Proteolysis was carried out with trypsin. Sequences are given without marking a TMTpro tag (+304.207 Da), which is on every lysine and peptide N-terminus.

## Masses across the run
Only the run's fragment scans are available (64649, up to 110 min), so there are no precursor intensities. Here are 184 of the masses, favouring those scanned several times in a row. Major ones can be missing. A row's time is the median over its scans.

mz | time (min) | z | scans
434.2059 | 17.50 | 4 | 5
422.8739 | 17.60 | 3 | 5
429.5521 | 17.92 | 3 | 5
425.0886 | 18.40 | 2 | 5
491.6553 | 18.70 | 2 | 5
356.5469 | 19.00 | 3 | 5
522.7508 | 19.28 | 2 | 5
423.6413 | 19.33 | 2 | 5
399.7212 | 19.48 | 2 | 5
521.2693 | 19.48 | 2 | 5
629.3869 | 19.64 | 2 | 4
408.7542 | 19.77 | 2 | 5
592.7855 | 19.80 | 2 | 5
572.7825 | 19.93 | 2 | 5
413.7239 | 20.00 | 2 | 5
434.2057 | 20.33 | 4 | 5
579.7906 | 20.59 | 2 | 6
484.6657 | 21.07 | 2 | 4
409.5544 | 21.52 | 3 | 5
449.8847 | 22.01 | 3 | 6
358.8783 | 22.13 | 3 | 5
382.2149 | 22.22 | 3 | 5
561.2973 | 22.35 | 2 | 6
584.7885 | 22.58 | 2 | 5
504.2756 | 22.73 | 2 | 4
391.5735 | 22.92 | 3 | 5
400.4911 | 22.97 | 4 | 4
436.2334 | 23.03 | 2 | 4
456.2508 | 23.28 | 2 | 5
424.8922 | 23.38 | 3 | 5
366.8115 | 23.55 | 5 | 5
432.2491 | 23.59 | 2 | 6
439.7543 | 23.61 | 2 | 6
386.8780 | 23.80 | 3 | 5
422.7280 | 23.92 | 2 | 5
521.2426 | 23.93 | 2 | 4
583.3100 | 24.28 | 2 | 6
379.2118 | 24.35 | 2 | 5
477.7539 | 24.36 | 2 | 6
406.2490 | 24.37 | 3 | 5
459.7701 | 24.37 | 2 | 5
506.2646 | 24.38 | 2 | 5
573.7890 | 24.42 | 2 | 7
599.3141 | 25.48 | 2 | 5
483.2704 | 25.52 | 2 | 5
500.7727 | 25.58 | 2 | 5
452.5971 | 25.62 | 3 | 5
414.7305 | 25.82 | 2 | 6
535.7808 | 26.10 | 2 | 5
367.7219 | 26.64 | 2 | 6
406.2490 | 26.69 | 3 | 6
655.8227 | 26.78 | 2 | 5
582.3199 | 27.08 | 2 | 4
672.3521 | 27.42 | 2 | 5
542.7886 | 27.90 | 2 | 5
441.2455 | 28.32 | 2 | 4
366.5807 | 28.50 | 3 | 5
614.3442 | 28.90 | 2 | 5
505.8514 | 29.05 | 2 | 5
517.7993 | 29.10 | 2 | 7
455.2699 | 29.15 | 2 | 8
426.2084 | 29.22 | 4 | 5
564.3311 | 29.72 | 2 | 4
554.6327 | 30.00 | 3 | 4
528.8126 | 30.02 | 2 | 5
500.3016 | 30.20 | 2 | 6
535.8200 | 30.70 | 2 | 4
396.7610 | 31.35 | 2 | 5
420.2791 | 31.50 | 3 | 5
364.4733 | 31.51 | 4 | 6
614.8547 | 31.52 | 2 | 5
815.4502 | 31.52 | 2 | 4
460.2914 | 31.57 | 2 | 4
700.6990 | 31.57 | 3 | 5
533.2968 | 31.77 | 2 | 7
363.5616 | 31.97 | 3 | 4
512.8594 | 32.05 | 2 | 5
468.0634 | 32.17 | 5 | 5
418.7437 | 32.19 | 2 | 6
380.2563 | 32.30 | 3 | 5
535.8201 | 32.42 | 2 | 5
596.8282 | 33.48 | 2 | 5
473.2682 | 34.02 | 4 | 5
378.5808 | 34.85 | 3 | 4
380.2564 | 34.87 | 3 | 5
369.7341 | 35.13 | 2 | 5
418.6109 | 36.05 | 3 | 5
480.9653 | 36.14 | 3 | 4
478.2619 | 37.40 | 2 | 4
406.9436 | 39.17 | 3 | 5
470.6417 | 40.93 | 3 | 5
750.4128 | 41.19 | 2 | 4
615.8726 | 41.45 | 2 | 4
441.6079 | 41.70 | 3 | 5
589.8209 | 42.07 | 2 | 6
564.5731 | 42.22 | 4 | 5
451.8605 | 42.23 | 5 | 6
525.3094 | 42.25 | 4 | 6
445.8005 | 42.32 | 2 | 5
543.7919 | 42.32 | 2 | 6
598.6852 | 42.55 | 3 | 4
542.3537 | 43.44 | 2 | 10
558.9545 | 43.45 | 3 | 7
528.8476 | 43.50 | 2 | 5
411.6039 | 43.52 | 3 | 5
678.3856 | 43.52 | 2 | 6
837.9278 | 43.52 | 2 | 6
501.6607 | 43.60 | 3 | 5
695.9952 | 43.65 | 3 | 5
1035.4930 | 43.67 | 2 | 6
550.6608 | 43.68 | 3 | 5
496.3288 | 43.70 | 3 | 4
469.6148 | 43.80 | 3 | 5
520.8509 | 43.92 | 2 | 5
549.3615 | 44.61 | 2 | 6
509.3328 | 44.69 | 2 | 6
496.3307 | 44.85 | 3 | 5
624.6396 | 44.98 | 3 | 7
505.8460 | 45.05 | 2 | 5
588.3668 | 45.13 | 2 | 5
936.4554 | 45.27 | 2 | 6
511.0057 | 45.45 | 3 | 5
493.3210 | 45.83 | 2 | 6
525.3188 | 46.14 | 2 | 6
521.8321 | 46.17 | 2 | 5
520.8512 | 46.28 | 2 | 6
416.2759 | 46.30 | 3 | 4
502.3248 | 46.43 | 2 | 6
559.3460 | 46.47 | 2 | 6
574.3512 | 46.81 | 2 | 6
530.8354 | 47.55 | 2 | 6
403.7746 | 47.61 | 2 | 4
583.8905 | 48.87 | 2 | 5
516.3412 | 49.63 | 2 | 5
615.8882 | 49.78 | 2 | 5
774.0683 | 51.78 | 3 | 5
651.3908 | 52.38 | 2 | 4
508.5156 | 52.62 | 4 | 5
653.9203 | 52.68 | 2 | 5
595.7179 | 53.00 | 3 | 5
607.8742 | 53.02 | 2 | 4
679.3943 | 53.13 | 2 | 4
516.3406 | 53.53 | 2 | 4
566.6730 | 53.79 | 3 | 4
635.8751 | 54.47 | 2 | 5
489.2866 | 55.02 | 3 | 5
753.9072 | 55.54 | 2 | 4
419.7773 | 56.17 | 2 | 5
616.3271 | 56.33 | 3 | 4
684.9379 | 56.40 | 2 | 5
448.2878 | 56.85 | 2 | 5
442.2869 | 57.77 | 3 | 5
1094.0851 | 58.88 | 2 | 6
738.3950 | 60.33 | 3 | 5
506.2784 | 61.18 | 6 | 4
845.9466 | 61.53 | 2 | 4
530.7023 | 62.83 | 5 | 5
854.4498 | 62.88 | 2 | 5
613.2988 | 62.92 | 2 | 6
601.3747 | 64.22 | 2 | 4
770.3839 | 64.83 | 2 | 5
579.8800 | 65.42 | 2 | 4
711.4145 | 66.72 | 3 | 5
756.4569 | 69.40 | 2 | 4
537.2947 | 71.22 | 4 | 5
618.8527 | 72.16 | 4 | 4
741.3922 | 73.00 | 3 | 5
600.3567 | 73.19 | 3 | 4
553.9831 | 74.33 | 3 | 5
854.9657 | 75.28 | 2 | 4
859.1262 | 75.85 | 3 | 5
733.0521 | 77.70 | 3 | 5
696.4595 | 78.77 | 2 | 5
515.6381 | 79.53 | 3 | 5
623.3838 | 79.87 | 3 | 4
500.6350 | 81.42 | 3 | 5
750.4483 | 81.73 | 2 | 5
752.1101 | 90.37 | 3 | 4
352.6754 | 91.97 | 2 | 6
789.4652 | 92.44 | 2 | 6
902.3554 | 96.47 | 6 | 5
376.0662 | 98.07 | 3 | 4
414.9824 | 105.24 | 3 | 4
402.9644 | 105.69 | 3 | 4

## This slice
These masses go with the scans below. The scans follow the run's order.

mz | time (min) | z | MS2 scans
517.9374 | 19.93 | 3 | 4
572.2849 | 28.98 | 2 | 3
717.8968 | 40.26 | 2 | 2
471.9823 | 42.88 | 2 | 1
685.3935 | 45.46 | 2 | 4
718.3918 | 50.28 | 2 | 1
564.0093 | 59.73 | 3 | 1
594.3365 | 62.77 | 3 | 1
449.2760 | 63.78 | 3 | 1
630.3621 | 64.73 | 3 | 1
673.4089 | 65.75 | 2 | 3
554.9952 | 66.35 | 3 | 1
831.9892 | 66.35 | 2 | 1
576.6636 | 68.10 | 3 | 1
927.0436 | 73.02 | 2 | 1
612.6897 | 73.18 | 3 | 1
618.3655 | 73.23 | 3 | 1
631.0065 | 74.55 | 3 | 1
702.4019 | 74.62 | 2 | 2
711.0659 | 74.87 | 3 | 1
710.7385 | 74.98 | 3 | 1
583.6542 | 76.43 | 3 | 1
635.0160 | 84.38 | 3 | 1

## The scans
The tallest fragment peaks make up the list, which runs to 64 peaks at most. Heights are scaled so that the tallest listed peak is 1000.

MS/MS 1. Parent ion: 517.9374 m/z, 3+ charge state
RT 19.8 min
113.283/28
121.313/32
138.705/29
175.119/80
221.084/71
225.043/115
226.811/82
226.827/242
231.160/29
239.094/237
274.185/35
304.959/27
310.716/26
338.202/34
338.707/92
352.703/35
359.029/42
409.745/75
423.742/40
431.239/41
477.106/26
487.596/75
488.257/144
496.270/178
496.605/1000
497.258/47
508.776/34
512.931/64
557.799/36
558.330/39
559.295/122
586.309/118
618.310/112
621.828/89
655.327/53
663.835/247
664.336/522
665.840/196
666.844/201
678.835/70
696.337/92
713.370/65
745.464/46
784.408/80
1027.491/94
Hits:
1. RNEAAM[Oxidation]AGGGAAR - 0.90
Assigned peaks: y1 (175.119); y5 (431.239); y6 (488.257); y7 (559.295); b1++ (231.160); b3++ (352.703); b5++ (423.742); b6++ (497.258); b10++ (618.310); y9-CH4SO (713.370); y10-CH4SO (784.408); y12-CH4SO (1027.491); b2-NH3 (558.330); p-CH4SO+++ (496.605)

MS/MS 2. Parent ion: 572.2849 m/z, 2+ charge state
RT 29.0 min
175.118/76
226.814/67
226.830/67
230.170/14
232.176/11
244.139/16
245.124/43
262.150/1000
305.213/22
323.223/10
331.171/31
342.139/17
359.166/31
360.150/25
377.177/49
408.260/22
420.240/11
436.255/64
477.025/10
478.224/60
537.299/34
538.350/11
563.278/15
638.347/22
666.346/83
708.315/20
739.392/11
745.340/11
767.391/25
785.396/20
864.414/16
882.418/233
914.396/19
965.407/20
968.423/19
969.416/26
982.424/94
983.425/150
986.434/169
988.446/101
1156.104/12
Hits:
1. MTETN[Deamidated]SR - 0.99
Assigned peaks: y1 (175.118); y2 (262.150); y3 (377.177); y4 (478.224); y6 (708.315); b1 (436.255); b2 (537.299); b3 (666.346); b4 (767.391); b5 (882.418); y2-H2O (244.139); y2-NH3 (245.124); y3-H2O (359.166); y3-NH3 (360.150); b5-H2O (864.414); a1 (408.260); a3 (638.347); a4 (739.392); p-H2O++ (563.278); tag ion (305.213)

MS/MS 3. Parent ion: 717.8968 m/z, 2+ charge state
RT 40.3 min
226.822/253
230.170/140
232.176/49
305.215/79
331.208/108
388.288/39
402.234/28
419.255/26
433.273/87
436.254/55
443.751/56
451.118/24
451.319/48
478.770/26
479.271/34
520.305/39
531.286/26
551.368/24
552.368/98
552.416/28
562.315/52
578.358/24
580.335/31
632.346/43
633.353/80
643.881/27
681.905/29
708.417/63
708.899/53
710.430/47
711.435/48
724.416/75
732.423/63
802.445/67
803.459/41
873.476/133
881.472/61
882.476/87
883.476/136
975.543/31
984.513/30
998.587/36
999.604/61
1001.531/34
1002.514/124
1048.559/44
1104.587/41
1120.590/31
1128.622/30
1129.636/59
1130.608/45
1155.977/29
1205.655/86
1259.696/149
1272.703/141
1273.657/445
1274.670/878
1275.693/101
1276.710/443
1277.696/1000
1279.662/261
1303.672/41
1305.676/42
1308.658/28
Hits:
1. QEAVATAEVGR - 0.90
Assigned peaks: y3 (331.208); y5 (531.286); y6 (632.346); y8 (802.445); y9 (873.476); y10 (1002.514); b1 (433.273); b2 (562.315); b3 (633.353); b4 (732.423); b5 (803.459); b7 (975.543); b8 (1104.587); y10-H2O (984.513); p-H2O++ (708.899); tag ion (305.215)

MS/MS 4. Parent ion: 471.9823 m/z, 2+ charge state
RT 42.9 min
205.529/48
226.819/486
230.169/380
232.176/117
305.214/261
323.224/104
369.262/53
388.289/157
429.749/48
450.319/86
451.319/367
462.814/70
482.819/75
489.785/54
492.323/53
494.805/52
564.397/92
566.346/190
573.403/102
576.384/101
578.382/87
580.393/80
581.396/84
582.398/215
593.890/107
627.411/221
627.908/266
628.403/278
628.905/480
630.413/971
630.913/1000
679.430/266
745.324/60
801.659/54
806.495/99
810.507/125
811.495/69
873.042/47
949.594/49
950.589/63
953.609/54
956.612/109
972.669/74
Hits: no confident match

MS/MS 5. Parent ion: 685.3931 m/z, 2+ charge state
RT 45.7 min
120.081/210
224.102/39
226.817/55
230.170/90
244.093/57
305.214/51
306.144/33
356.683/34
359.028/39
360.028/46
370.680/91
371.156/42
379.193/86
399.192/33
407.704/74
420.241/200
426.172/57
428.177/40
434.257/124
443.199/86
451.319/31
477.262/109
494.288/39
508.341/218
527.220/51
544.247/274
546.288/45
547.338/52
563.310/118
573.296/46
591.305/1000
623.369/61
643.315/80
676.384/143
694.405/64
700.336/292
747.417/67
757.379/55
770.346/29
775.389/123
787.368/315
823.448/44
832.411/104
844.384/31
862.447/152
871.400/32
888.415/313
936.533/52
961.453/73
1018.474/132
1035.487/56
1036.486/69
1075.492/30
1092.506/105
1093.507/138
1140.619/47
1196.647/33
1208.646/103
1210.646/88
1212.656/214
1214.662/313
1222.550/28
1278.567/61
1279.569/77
Hits:
1. ELEAN[Deamidated]GK - 0.90
Assigned peaks: y1 (451.319); y2 (508.341); y3 (623.369); y4 (694.405); y5 (823.448); y6 (936.533); b1 (434.257); b2 (547.338); b3 (676.384); b4 (747.417); b5 (862.447); tag ion (305.214)

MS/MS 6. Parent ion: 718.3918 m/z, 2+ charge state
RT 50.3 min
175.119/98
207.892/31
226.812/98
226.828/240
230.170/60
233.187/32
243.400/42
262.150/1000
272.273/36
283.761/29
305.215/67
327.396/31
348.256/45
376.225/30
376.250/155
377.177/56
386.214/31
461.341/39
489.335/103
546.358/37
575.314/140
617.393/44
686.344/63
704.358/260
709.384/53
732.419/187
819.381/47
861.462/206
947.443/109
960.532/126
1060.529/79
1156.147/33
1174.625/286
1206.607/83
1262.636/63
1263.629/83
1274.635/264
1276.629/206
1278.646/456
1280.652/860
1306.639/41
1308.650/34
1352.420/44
Hits:
1. ALGADEVVN[Deamidated]SR - 0.99
Assigned peaks: y1 (175.119); y2 (262.150); y3 (377.177); y5 (575.314); y6 (704.358); y7 (819.381); y9 (947.443); y10 (1060.529); b1 (376.250); b2 (489.335); b3 (546.358); b4 (617.393); b5 (732.419); b6 (861.462); b7 (960.532); b9 (1174.625); y6-H2O (686.344); a1 (348.256); a2 (461.341); p-H2O++ (709.384); tag ion (305.215)

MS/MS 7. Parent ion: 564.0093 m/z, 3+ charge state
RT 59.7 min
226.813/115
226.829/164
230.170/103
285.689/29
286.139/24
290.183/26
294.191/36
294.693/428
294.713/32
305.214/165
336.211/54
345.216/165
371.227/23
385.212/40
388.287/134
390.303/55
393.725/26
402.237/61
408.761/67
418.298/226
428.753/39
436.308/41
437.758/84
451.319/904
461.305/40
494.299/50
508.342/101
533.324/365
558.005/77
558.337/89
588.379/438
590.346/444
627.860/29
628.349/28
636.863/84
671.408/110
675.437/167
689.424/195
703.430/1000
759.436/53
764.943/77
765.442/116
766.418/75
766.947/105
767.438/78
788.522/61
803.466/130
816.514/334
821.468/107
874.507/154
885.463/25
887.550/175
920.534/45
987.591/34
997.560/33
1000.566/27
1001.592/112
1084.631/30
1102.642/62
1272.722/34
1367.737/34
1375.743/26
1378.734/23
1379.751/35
Hits:
1. LN[Deamidated]GLIANTHK - 0.99
Assigned peaks: y1 (451.319); y2 (588.379); y2++ (294.693); y3 (689.424); y3++ (345.216); y4 (803.466); y4++ (402.237); y5 (874.507); y5++ (437.758); y6 (987.591); y6++ (494.299); y9 (1272.722); y9++ (636.863); b1 (418.298); b2 (533.324); b3 (590.346); b4 (703.430); b5 (816.514); b6 (887.550); b7 (1001.592); b8 (1102.642); y3-H2O (671.408); y3-H2O++ (336.211); y4-NH3++ (393.725); y5-H2O++ (428.753); y9-H2O++ (627.860); y9-NH3++ (628.349); b8-H2O (1084.631); a1 (390.303); a4 (675.437); a5 (788.522); p-H2O+++ (558.005); p-NH3+++ (558.337); int N[Deamidated]GL (286.139); tag ion (305.214)

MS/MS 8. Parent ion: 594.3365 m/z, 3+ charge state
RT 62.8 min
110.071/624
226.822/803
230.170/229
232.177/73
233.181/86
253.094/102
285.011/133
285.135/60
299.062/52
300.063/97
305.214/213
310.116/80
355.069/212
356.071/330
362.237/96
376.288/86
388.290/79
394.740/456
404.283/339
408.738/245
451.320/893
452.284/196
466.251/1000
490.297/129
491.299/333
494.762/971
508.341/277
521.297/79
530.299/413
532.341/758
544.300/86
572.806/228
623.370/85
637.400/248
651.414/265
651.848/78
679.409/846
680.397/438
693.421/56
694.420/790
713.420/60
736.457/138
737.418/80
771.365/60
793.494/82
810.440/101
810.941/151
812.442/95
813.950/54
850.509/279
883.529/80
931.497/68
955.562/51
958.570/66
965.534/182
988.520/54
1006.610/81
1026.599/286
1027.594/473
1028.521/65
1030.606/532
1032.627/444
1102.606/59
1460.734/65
Hits:
1. VQFHDGVGWK - 0.99
Assigned peaks: y1 (451.320); y2 (637.400); y3 (694.420); y4 (793.494); y5 (850.509); y6 (965.534); y7 (1102.606); b1 (404.283); b2 (532.341); b3 (679.409); b4++ (408.738); b5 (931.497); b5++ (466.251); b6 (988.520); b6++ (494.762); b7++ (544.300); b8++ (572.806); a1 (376.288); a3 (651.414); int HD (253.094); int FH (285.135); int HDG (310.116); imm(H) (110.071); tag ion (305.214)

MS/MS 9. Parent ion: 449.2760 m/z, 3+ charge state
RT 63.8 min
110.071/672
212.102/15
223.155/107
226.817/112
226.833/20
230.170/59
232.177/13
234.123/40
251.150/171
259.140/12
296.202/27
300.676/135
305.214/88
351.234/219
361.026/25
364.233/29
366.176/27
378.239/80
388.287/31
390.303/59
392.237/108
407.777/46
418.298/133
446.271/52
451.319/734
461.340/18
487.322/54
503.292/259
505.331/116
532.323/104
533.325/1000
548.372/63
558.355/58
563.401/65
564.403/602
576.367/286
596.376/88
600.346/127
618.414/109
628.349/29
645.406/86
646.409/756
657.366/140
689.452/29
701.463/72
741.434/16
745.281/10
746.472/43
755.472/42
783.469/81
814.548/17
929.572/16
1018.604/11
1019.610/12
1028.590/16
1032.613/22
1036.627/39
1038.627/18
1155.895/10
Hits:
1. LSALGPGGLTR - 0.50
2. ISALGPGGLTR - 0.50
The sequence fits with Ile and with Leu.
Assigned peaks (top candidate): y4 (446.271); y5 (503.292); y6 (600.346); y6++ (300.676); y7 (657.366); b1 (418.298); b2 (505.331); b3 (576.367); b4 (689.452); b5 (746.472); y2-NH3 (259.140); b2-H2O (487.322); b3-H2O (558.355); a1 (390.303); a3 (548.372); int GPG (212.102); tag ion (305.214)

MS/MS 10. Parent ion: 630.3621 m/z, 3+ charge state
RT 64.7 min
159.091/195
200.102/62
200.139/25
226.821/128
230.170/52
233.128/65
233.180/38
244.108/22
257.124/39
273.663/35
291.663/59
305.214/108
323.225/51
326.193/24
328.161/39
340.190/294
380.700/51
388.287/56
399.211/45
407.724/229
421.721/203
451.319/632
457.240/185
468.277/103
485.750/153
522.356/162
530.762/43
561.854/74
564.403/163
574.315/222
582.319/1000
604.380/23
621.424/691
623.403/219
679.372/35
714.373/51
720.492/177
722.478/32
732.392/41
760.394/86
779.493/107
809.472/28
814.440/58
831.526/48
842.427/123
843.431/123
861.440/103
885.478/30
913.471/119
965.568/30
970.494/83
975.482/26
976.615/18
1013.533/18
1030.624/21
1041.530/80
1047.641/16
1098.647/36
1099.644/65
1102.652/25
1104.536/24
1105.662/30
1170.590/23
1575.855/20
Hits:
1. YNPYAGAQVGLK - 0.99
Assigned peaks: y1 (451.319); y2 (564.403); y3 (621.424); y4 (720.492); y7 (976.615); y8 (1047.641); b1 (468.277); b2 (582.319); b3 (679.372); b4 (842.427); b5 (913.471); b6 (970.494); b7 (1041.530); y5-NH3 (831.526); y8-NH3 (1030.624); a4 (814.440); a5 (885.478); a7 (1013.533); int AQ (200.102); int GAQ (257.124); int AGAQ (328.161); tag ion (305.214); b4 isotope (843.431)

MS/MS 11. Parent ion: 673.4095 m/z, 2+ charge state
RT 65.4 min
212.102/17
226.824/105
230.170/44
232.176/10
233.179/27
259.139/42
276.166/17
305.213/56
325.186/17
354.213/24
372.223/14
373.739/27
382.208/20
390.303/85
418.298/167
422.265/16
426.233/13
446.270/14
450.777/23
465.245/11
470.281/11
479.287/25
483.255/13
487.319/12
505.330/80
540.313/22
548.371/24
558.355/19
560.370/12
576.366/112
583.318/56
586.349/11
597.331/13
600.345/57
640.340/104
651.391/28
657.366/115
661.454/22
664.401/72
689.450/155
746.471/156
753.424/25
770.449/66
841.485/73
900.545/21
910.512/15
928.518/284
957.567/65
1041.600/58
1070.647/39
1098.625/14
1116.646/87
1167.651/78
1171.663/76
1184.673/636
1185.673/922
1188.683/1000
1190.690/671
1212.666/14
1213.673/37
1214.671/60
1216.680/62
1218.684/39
Hits:
1. LSALGPGGLTR - 0.50
2. ISALGPGGLTR - 0.50
The sequence fits with Ile and with Leu.
Assigned peaks (top candidate): y2 (276.166); y4 (446.270); y6 (600.345); y7 (657.366); y8 (770.449); y9 (841.485); y10 (928.518); b1 (418.298); b2 (505.330); b3 (576.366); b4 (689.450); b5 (746.471); b7 (900.545); b8 (957.567); b9 (1070.647); y2-NH3 (259.139); y3-NH3 (372.223); y6-NH3 (583.318); y7-NH3 (640.340); y8-NH3 (753.424); y10-H2O (910.512); b2-H2O (487.319); b3-H2O (558.355); a1 (390.303); a3 (548.371); a4 (661.454); p-H2O++ (664.401); int GPG (212.102); int LGPG (325.186); int PGGLT (426.233); tag ion (305.213)

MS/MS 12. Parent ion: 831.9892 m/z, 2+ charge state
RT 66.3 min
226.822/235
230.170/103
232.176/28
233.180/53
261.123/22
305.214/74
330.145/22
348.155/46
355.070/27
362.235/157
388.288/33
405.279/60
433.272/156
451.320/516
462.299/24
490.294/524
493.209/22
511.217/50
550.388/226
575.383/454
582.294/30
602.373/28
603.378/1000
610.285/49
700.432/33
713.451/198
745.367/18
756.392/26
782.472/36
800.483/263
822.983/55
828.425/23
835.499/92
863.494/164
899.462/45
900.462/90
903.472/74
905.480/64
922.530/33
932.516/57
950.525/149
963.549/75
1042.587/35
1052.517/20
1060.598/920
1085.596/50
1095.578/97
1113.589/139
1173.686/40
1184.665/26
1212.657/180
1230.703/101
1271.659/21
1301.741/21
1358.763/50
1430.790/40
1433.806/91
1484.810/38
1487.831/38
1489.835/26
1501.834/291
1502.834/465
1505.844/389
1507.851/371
Hits:
1. GAGLPYSYVK - 0.99
Assigned peaks: y1 (451.320); y2 (550.388); y3 (713.451); y4 (800.483); y5 (963.549); y6 (1060.598); y7 (1173.686); y8 (1230.703); y9 (1301.741); b1 (362.235); b2 (433.272); b3 (490.294); b4 (603.378); b5 (700.432); b6 (863.494); b7 (950.525); b8 (1113.589); b9 (1212.657); y4-H2O (782.472); y6-H2O (1042.587); b7-H2O (932.516); b8-H2O (1095.578); a2 (405.279); a3 (462.299); a4 (575.383); a6 (835.499); a7 (922.530); a8 (1085.596); a9 (1184.665); p-H2O++ (822.983); int PY (261.123); int PYS-H2O (330.145); int PYS (348.155); int PYSY (511.217); int PYSYV (610.285); tag ion (305.214)

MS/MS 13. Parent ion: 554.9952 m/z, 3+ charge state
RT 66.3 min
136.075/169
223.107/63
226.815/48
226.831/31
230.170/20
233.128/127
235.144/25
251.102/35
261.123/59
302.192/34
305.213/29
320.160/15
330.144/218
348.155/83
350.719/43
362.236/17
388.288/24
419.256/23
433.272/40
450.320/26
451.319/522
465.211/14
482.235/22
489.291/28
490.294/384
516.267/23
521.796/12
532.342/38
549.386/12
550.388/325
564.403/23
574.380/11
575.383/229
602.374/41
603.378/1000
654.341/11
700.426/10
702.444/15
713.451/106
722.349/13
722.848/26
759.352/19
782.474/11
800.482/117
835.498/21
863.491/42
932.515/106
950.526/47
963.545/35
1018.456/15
The same neutral mass as scan 12, in a different charge state and at about the same time. Recurring here: scan 12's b5, b6, b7, y1, y2, y3, y4 and y5.
Hits:
1. GAGLPYSYVK - 0.99
Assigned peaks: y1 (451.319); y2 (550.388); y3 (713.451); y4 (800.482); y5 (963.545); b1 (362.236); b2 (433.272); b3 (490.294); b4 (603.378); b5 (700.426); b6 (863.491); b7 (950.526); y4-H2O (782.474); y6-H2O++ (521.796); b7-H2O (932.515); a4 (575.383); a6 (835.498); int YS-CO (223.107); int PY-CO (233.128); int YS (251.102); int PY (261.123); int PYS-H2O (330.144); int PYS (348.155); imm(Y) (136.075); tag ion (305.213)

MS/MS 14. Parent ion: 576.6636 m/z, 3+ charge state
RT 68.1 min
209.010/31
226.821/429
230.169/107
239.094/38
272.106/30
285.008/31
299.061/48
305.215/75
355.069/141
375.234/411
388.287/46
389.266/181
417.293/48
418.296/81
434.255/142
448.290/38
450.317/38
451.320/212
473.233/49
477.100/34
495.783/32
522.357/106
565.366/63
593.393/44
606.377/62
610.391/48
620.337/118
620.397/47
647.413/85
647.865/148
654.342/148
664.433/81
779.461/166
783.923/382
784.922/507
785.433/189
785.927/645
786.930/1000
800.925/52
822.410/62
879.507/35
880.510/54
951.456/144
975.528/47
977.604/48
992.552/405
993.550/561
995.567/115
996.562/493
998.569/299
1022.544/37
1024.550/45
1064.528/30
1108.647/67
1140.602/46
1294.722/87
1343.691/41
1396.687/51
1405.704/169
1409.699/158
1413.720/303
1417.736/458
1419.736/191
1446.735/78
Hits:
1. EWMAELGKR - 0.90
Assigned peaks: y3 (664.433); y4++ (389.266); y6 (977.604); y7 (1108.647); y8 (1294.722); y8++ (647.865); b1 (434.255); b2 (620.337); b4 (822.410); b5 (951.456); b6 (1064.528); y3-NH3 (647.413); tag ion (305.215)

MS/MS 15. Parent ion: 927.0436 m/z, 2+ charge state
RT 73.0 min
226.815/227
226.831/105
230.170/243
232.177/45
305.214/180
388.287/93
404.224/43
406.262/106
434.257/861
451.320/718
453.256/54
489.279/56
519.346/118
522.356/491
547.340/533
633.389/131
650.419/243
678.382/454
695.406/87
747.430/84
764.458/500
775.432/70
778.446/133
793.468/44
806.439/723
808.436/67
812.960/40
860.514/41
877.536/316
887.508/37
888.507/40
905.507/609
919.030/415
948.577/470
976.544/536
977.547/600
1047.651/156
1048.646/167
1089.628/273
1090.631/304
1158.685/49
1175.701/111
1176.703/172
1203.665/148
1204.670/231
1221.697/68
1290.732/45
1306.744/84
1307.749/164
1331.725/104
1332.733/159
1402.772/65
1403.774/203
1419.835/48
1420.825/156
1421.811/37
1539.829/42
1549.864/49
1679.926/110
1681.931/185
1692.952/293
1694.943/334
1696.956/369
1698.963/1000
Hits:
1. EIMQVALNQAK - 0.99
Assigned peaks: y1 (451.320); y2 (522.356); y3 (650.419); y4 (764.458); y5 (877.536); y6 (948.577); y7 (1047.651); y8 (1175.701); y9 (1306.744); y10 (1419.835); b1 (434.257); b2 (547.340); b3 (678.382); b4 (806.439); b5 (905.507); b6 (976.544); b7 (1089.628); b8 (1203.665); b9 (1331.725); b10 (1402.772); y3-NH3 (633.389); y4-NH3 (747.430); y5-NH3 (860.514); y8-NH3 (1158.685); a1 (406.262); a2 (519.346); a4 (778.446); tag ion (305.214); b6 isotope (977.547); y7 isotope (1048.646); b7 isotope (1090.631); b9 isotope (1332.733)

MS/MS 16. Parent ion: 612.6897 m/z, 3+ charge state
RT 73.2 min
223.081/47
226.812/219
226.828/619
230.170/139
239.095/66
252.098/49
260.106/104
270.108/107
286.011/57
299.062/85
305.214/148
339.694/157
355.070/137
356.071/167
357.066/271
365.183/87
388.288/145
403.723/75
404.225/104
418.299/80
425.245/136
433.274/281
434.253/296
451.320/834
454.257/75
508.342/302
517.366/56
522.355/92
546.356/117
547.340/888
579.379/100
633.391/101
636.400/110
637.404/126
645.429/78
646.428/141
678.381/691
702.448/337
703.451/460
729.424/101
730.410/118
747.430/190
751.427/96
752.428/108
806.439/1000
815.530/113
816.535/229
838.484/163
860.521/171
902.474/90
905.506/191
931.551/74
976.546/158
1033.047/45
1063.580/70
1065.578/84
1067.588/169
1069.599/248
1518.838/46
Hits:
1. EIMQVALN[Ammonia-loss]QAK - 0.50
2. EIMQVALNQ[Ammonia-loss]AK - 0.25
The site of the modification is ambiguous.
Assigned peaks (top candidate): y1 (451.320); y2 (522.355); y4 (747.430); y5 (860.521); y6 (931.551); b1 (434.253); b2 (547.340); b3 (678.381); b4 (806.439); b5 (905.506); b6 (976.546); y3-NH3 (633.391); y4-H2O (729.424); y4-NH3 (730.410); int MQ (260.106); tag ion (305.214)

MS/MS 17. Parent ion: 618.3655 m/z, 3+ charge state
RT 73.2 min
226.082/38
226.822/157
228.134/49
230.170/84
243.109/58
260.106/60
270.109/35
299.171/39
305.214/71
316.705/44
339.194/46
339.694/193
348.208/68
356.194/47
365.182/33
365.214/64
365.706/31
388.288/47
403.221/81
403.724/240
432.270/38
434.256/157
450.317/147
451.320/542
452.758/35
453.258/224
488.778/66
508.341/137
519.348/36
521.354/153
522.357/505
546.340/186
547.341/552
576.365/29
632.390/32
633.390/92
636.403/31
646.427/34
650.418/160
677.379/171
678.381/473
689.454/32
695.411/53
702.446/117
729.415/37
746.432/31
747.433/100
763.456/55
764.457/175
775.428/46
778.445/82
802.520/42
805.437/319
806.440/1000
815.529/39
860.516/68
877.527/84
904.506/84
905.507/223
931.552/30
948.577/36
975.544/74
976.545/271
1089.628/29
The same neutral mass as scan 15, in a different charge state and at about the same time. Shared peaks include scan 15's b5, b6, b7, y1, y2, y3, y4 and y6.
Hits:
1. EIMQVALNQAK - 0.99
Assigned peaks: y1 (451.320); y2 (522.357); y3 (650.418); y4 (764.457); y6 (948.577); b1 (434.256); b2 (547.341); b3 (678.381); b4 (806.440); b5 (905.507); b6 (976.545); b7 (1089.628); y3-NH3 (633.390); y4-NH3 (747.433); y5-NH3 (860.516); y6-NH3 (931.552); a2 (519.348); a4 (778.445); int QV (228.134); int NQ (243.109); int MQ (260.106); int QVA (299.171); int LNQ (356.194); tag ion (305.214)

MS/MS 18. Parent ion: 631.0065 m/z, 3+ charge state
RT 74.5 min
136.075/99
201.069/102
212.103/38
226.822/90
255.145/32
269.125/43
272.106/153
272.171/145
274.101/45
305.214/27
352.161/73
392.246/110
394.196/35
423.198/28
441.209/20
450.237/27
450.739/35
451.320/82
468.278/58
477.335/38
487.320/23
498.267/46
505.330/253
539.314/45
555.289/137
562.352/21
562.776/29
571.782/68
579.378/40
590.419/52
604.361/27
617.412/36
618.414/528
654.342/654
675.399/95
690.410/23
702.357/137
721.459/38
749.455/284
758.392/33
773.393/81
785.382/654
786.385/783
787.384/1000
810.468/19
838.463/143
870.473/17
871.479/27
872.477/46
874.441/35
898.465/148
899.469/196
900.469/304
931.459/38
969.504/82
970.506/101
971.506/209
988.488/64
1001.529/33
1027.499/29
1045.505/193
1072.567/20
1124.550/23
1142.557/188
Hits:
1. SILMPGGGTAFGPQ[Deamidated]PR - 0.98
Assigned peaks: y2 (272.171); y4 (498.267); y5 (555.289); y6 (702.357); y7 (773.393); y8 (874.441); y9 (931.459); y10 (988.488); y11 (1045.505); y12 (1142.557); y12++ (571.782); b1 (392.246); b2 (505.330); b3 (618.414); b4 (749.455); y2-NH3 (255.145); y11-H2O (1027.499); y12-H2O (1124.550); y12-H2O++ (562.776); b2-H2O (487.320); a2 (477.335); a3 (590.419); a4 (721.459); int PGG (212.103); int PGGG (269.125); int PGGGTA (441.209); tag ion (305.214)

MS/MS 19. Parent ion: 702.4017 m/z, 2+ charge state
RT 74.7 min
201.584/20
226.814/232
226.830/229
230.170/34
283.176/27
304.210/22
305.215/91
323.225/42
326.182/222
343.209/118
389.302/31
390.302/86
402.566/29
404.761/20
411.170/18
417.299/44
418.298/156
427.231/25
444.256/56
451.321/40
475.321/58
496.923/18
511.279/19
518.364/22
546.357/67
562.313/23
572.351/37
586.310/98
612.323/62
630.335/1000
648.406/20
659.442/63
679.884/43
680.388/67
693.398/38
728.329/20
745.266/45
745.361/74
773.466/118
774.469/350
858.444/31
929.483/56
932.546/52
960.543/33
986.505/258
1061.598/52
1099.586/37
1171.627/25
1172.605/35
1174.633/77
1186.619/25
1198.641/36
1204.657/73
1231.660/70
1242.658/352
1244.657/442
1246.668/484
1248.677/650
Hits:
1. IGALDWTPAR - 0.99
Assigned peaks: y3 (343.209); y4 (444.256); y5 (630.335); y6 (745.361); y7 (858.444); y8 (929.483); y9 (986.505); b1 (418.298); b2 (475.321); b3 (546.357); b4 (659.442); b5 (774.469); b6 (960.543); b7 (1061.598); y3-NH3 (326.182); y4-NH3 (427.231); y5-H2O (612.323); a1 (390.302); a3 (518.364); a6 (932.546); p-H2O++ (693.398); tag ion (305.215)

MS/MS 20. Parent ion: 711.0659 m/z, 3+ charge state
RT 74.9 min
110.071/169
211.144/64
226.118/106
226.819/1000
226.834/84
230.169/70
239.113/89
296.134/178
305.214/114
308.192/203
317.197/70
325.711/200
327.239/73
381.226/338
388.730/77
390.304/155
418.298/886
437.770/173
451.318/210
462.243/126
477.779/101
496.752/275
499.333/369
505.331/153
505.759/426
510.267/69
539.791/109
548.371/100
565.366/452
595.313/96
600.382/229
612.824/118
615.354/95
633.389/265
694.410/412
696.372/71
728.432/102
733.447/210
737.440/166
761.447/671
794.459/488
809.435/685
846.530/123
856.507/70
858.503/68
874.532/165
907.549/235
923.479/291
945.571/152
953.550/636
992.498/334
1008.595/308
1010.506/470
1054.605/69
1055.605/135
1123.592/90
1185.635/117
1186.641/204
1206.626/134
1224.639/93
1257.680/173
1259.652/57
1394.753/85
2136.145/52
Hits: unknown

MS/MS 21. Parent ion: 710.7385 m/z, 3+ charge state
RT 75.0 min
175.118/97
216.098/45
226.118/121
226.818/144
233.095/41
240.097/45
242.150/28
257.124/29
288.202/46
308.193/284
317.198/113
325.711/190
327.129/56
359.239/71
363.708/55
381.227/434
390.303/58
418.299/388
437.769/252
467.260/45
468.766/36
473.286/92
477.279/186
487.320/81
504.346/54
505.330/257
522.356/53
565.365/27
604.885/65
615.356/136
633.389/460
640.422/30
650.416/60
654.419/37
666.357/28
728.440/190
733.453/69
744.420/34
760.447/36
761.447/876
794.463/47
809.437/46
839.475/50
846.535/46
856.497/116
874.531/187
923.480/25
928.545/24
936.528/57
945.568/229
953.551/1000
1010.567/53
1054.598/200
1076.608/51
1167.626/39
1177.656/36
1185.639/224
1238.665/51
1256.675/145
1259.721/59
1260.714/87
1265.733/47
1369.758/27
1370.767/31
Hits:
1. LSQQLAMTPQLQQAIR - 0.99
Assigned peaks: y1 (175.118); y2 (288.202); y3 (359.239); y5 (615.356); y6 (728.440); y7 (856.497); y8 (953.551); y8++ (477.279); y9 (1054.598); y10 (1185.639); y11 (1256.675); y12 (1369.758); b1 (418.299); b2 (505.330); b3 (633.389); b4 (761.447); b5 (874.531); b6 (945.568); b7 (1076.608); b8 (1177.656); y7-NH3 (839.475); y8-NH3 (936.528); y8-NH3++ (468.766); y10-H2O (1167.626); y11-H2O (1238.665); b2-H2O (487.320); b4-NH3 (744.420); b6-NH3 (928.545); a1 (390.303); a4 (733.453); a5 (846.535); int SQ (216.098); int PQ (226.118); int MT (233.095); int QL (242.150); int QQ (257.124); int PQLQ (467.260); int PQLQQA (666.357); y12 isotope (1370.767)

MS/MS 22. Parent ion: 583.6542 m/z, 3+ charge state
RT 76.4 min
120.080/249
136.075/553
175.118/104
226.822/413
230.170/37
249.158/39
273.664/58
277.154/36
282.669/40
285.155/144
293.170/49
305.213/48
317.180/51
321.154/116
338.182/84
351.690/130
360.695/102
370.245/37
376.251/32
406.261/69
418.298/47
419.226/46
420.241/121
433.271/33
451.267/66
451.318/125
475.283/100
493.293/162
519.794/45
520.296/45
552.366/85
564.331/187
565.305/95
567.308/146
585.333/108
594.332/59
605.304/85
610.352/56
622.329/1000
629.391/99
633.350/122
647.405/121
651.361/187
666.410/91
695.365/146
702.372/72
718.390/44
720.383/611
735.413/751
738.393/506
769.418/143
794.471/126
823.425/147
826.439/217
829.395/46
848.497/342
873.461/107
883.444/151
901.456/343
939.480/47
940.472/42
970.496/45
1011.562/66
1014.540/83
Hits:
1. TSASSYLLGNLYR - 0.99
Assigned peaks: y1 (175.118); y2 (338.182); y3 (451.267); y4 (565.305); y5 (622.329); y6 (735.413); y7 (848.497); y8 (1011.562); b1 (406.261); b2 (493.293); b3 (564.331); b4 (651.361); b5 (738.393); b6 (901.456); b7 (1014.540); y2-NH3 (321.154); y5-NH3 (605.304); y6-NH3 (718.390); b2-H2O (475.283); b4-H2O (633.350); b5-H2O (720.383); b6-H2O (883.444); a6 (873.461); int YL-CO (249.158); int YL (277.154); int LGN (285.155); imm(Y) (136.075); tag ion (305.213)

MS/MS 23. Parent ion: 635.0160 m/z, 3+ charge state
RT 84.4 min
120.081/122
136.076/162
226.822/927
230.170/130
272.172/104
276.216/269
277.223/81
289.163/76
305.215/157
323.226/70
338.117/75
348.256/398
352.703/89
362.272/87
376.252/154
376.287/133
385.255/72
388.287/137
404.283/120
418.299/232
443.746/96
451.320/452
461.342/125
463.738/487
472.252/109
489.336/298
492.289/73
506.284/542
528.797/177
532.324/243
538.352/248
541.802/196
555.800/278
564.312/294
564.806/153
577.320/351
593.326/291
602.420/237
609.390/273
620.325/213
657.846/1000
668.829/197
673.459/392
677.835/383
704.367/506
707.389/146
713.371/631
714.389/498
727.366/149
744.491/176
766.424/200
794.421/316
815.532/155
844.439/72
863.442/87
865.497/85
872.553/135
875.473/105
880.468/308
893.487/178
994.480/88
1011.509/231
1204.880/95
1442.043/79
Hits: no confident match

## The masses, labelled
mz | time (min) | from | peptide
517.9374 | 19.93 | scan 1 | RNEAAM[Oxidation]AGGGAAR
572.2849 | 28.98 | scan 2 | MTETN[Deamidated]SR
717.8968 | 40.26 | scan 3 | QEAVATAEVGR
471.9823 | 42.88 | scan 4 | unknown
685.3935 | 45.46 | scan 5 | ELEAN[Deamidated]GK
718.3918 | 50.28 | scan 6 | ALGADEVVN[Deamidated]SR
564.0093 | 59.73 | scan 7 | LN[Deamidated]GLIANTHK
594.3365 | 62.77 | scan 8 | VQFHDGVGWK
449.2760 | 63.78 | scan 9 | LSALGPGGLTR (I or L uncertain)
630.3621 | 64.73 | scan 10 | YNPYAGAQVGLK
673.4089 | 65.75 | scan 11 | LSALGPGGLTR (I or L uncertain)
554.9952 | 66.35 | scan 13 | GAGLPYSYVK
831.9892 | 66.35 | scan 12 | GAGLPYSYVK
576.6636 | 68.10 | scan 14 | EWMAELGKR
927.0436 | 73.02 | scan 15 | EIMQVALNQAK
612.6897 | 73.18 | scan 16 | EIMQVALN[Ammonia-loss]QAK (only a guess)
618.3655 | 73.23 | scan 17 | EIMQVALNQAK
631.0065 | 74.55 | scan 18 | SILMPGGGTAFGPQ[Deamidated]PR
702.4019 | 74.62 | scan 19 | IGALDWTPAR
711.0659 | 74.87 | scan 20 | unknown
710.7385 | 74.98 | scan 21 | LSQQLAMTPQLQQAIR
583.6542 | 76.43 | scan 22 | TSASSYLLGNLYR
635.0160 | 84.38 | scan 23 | unknown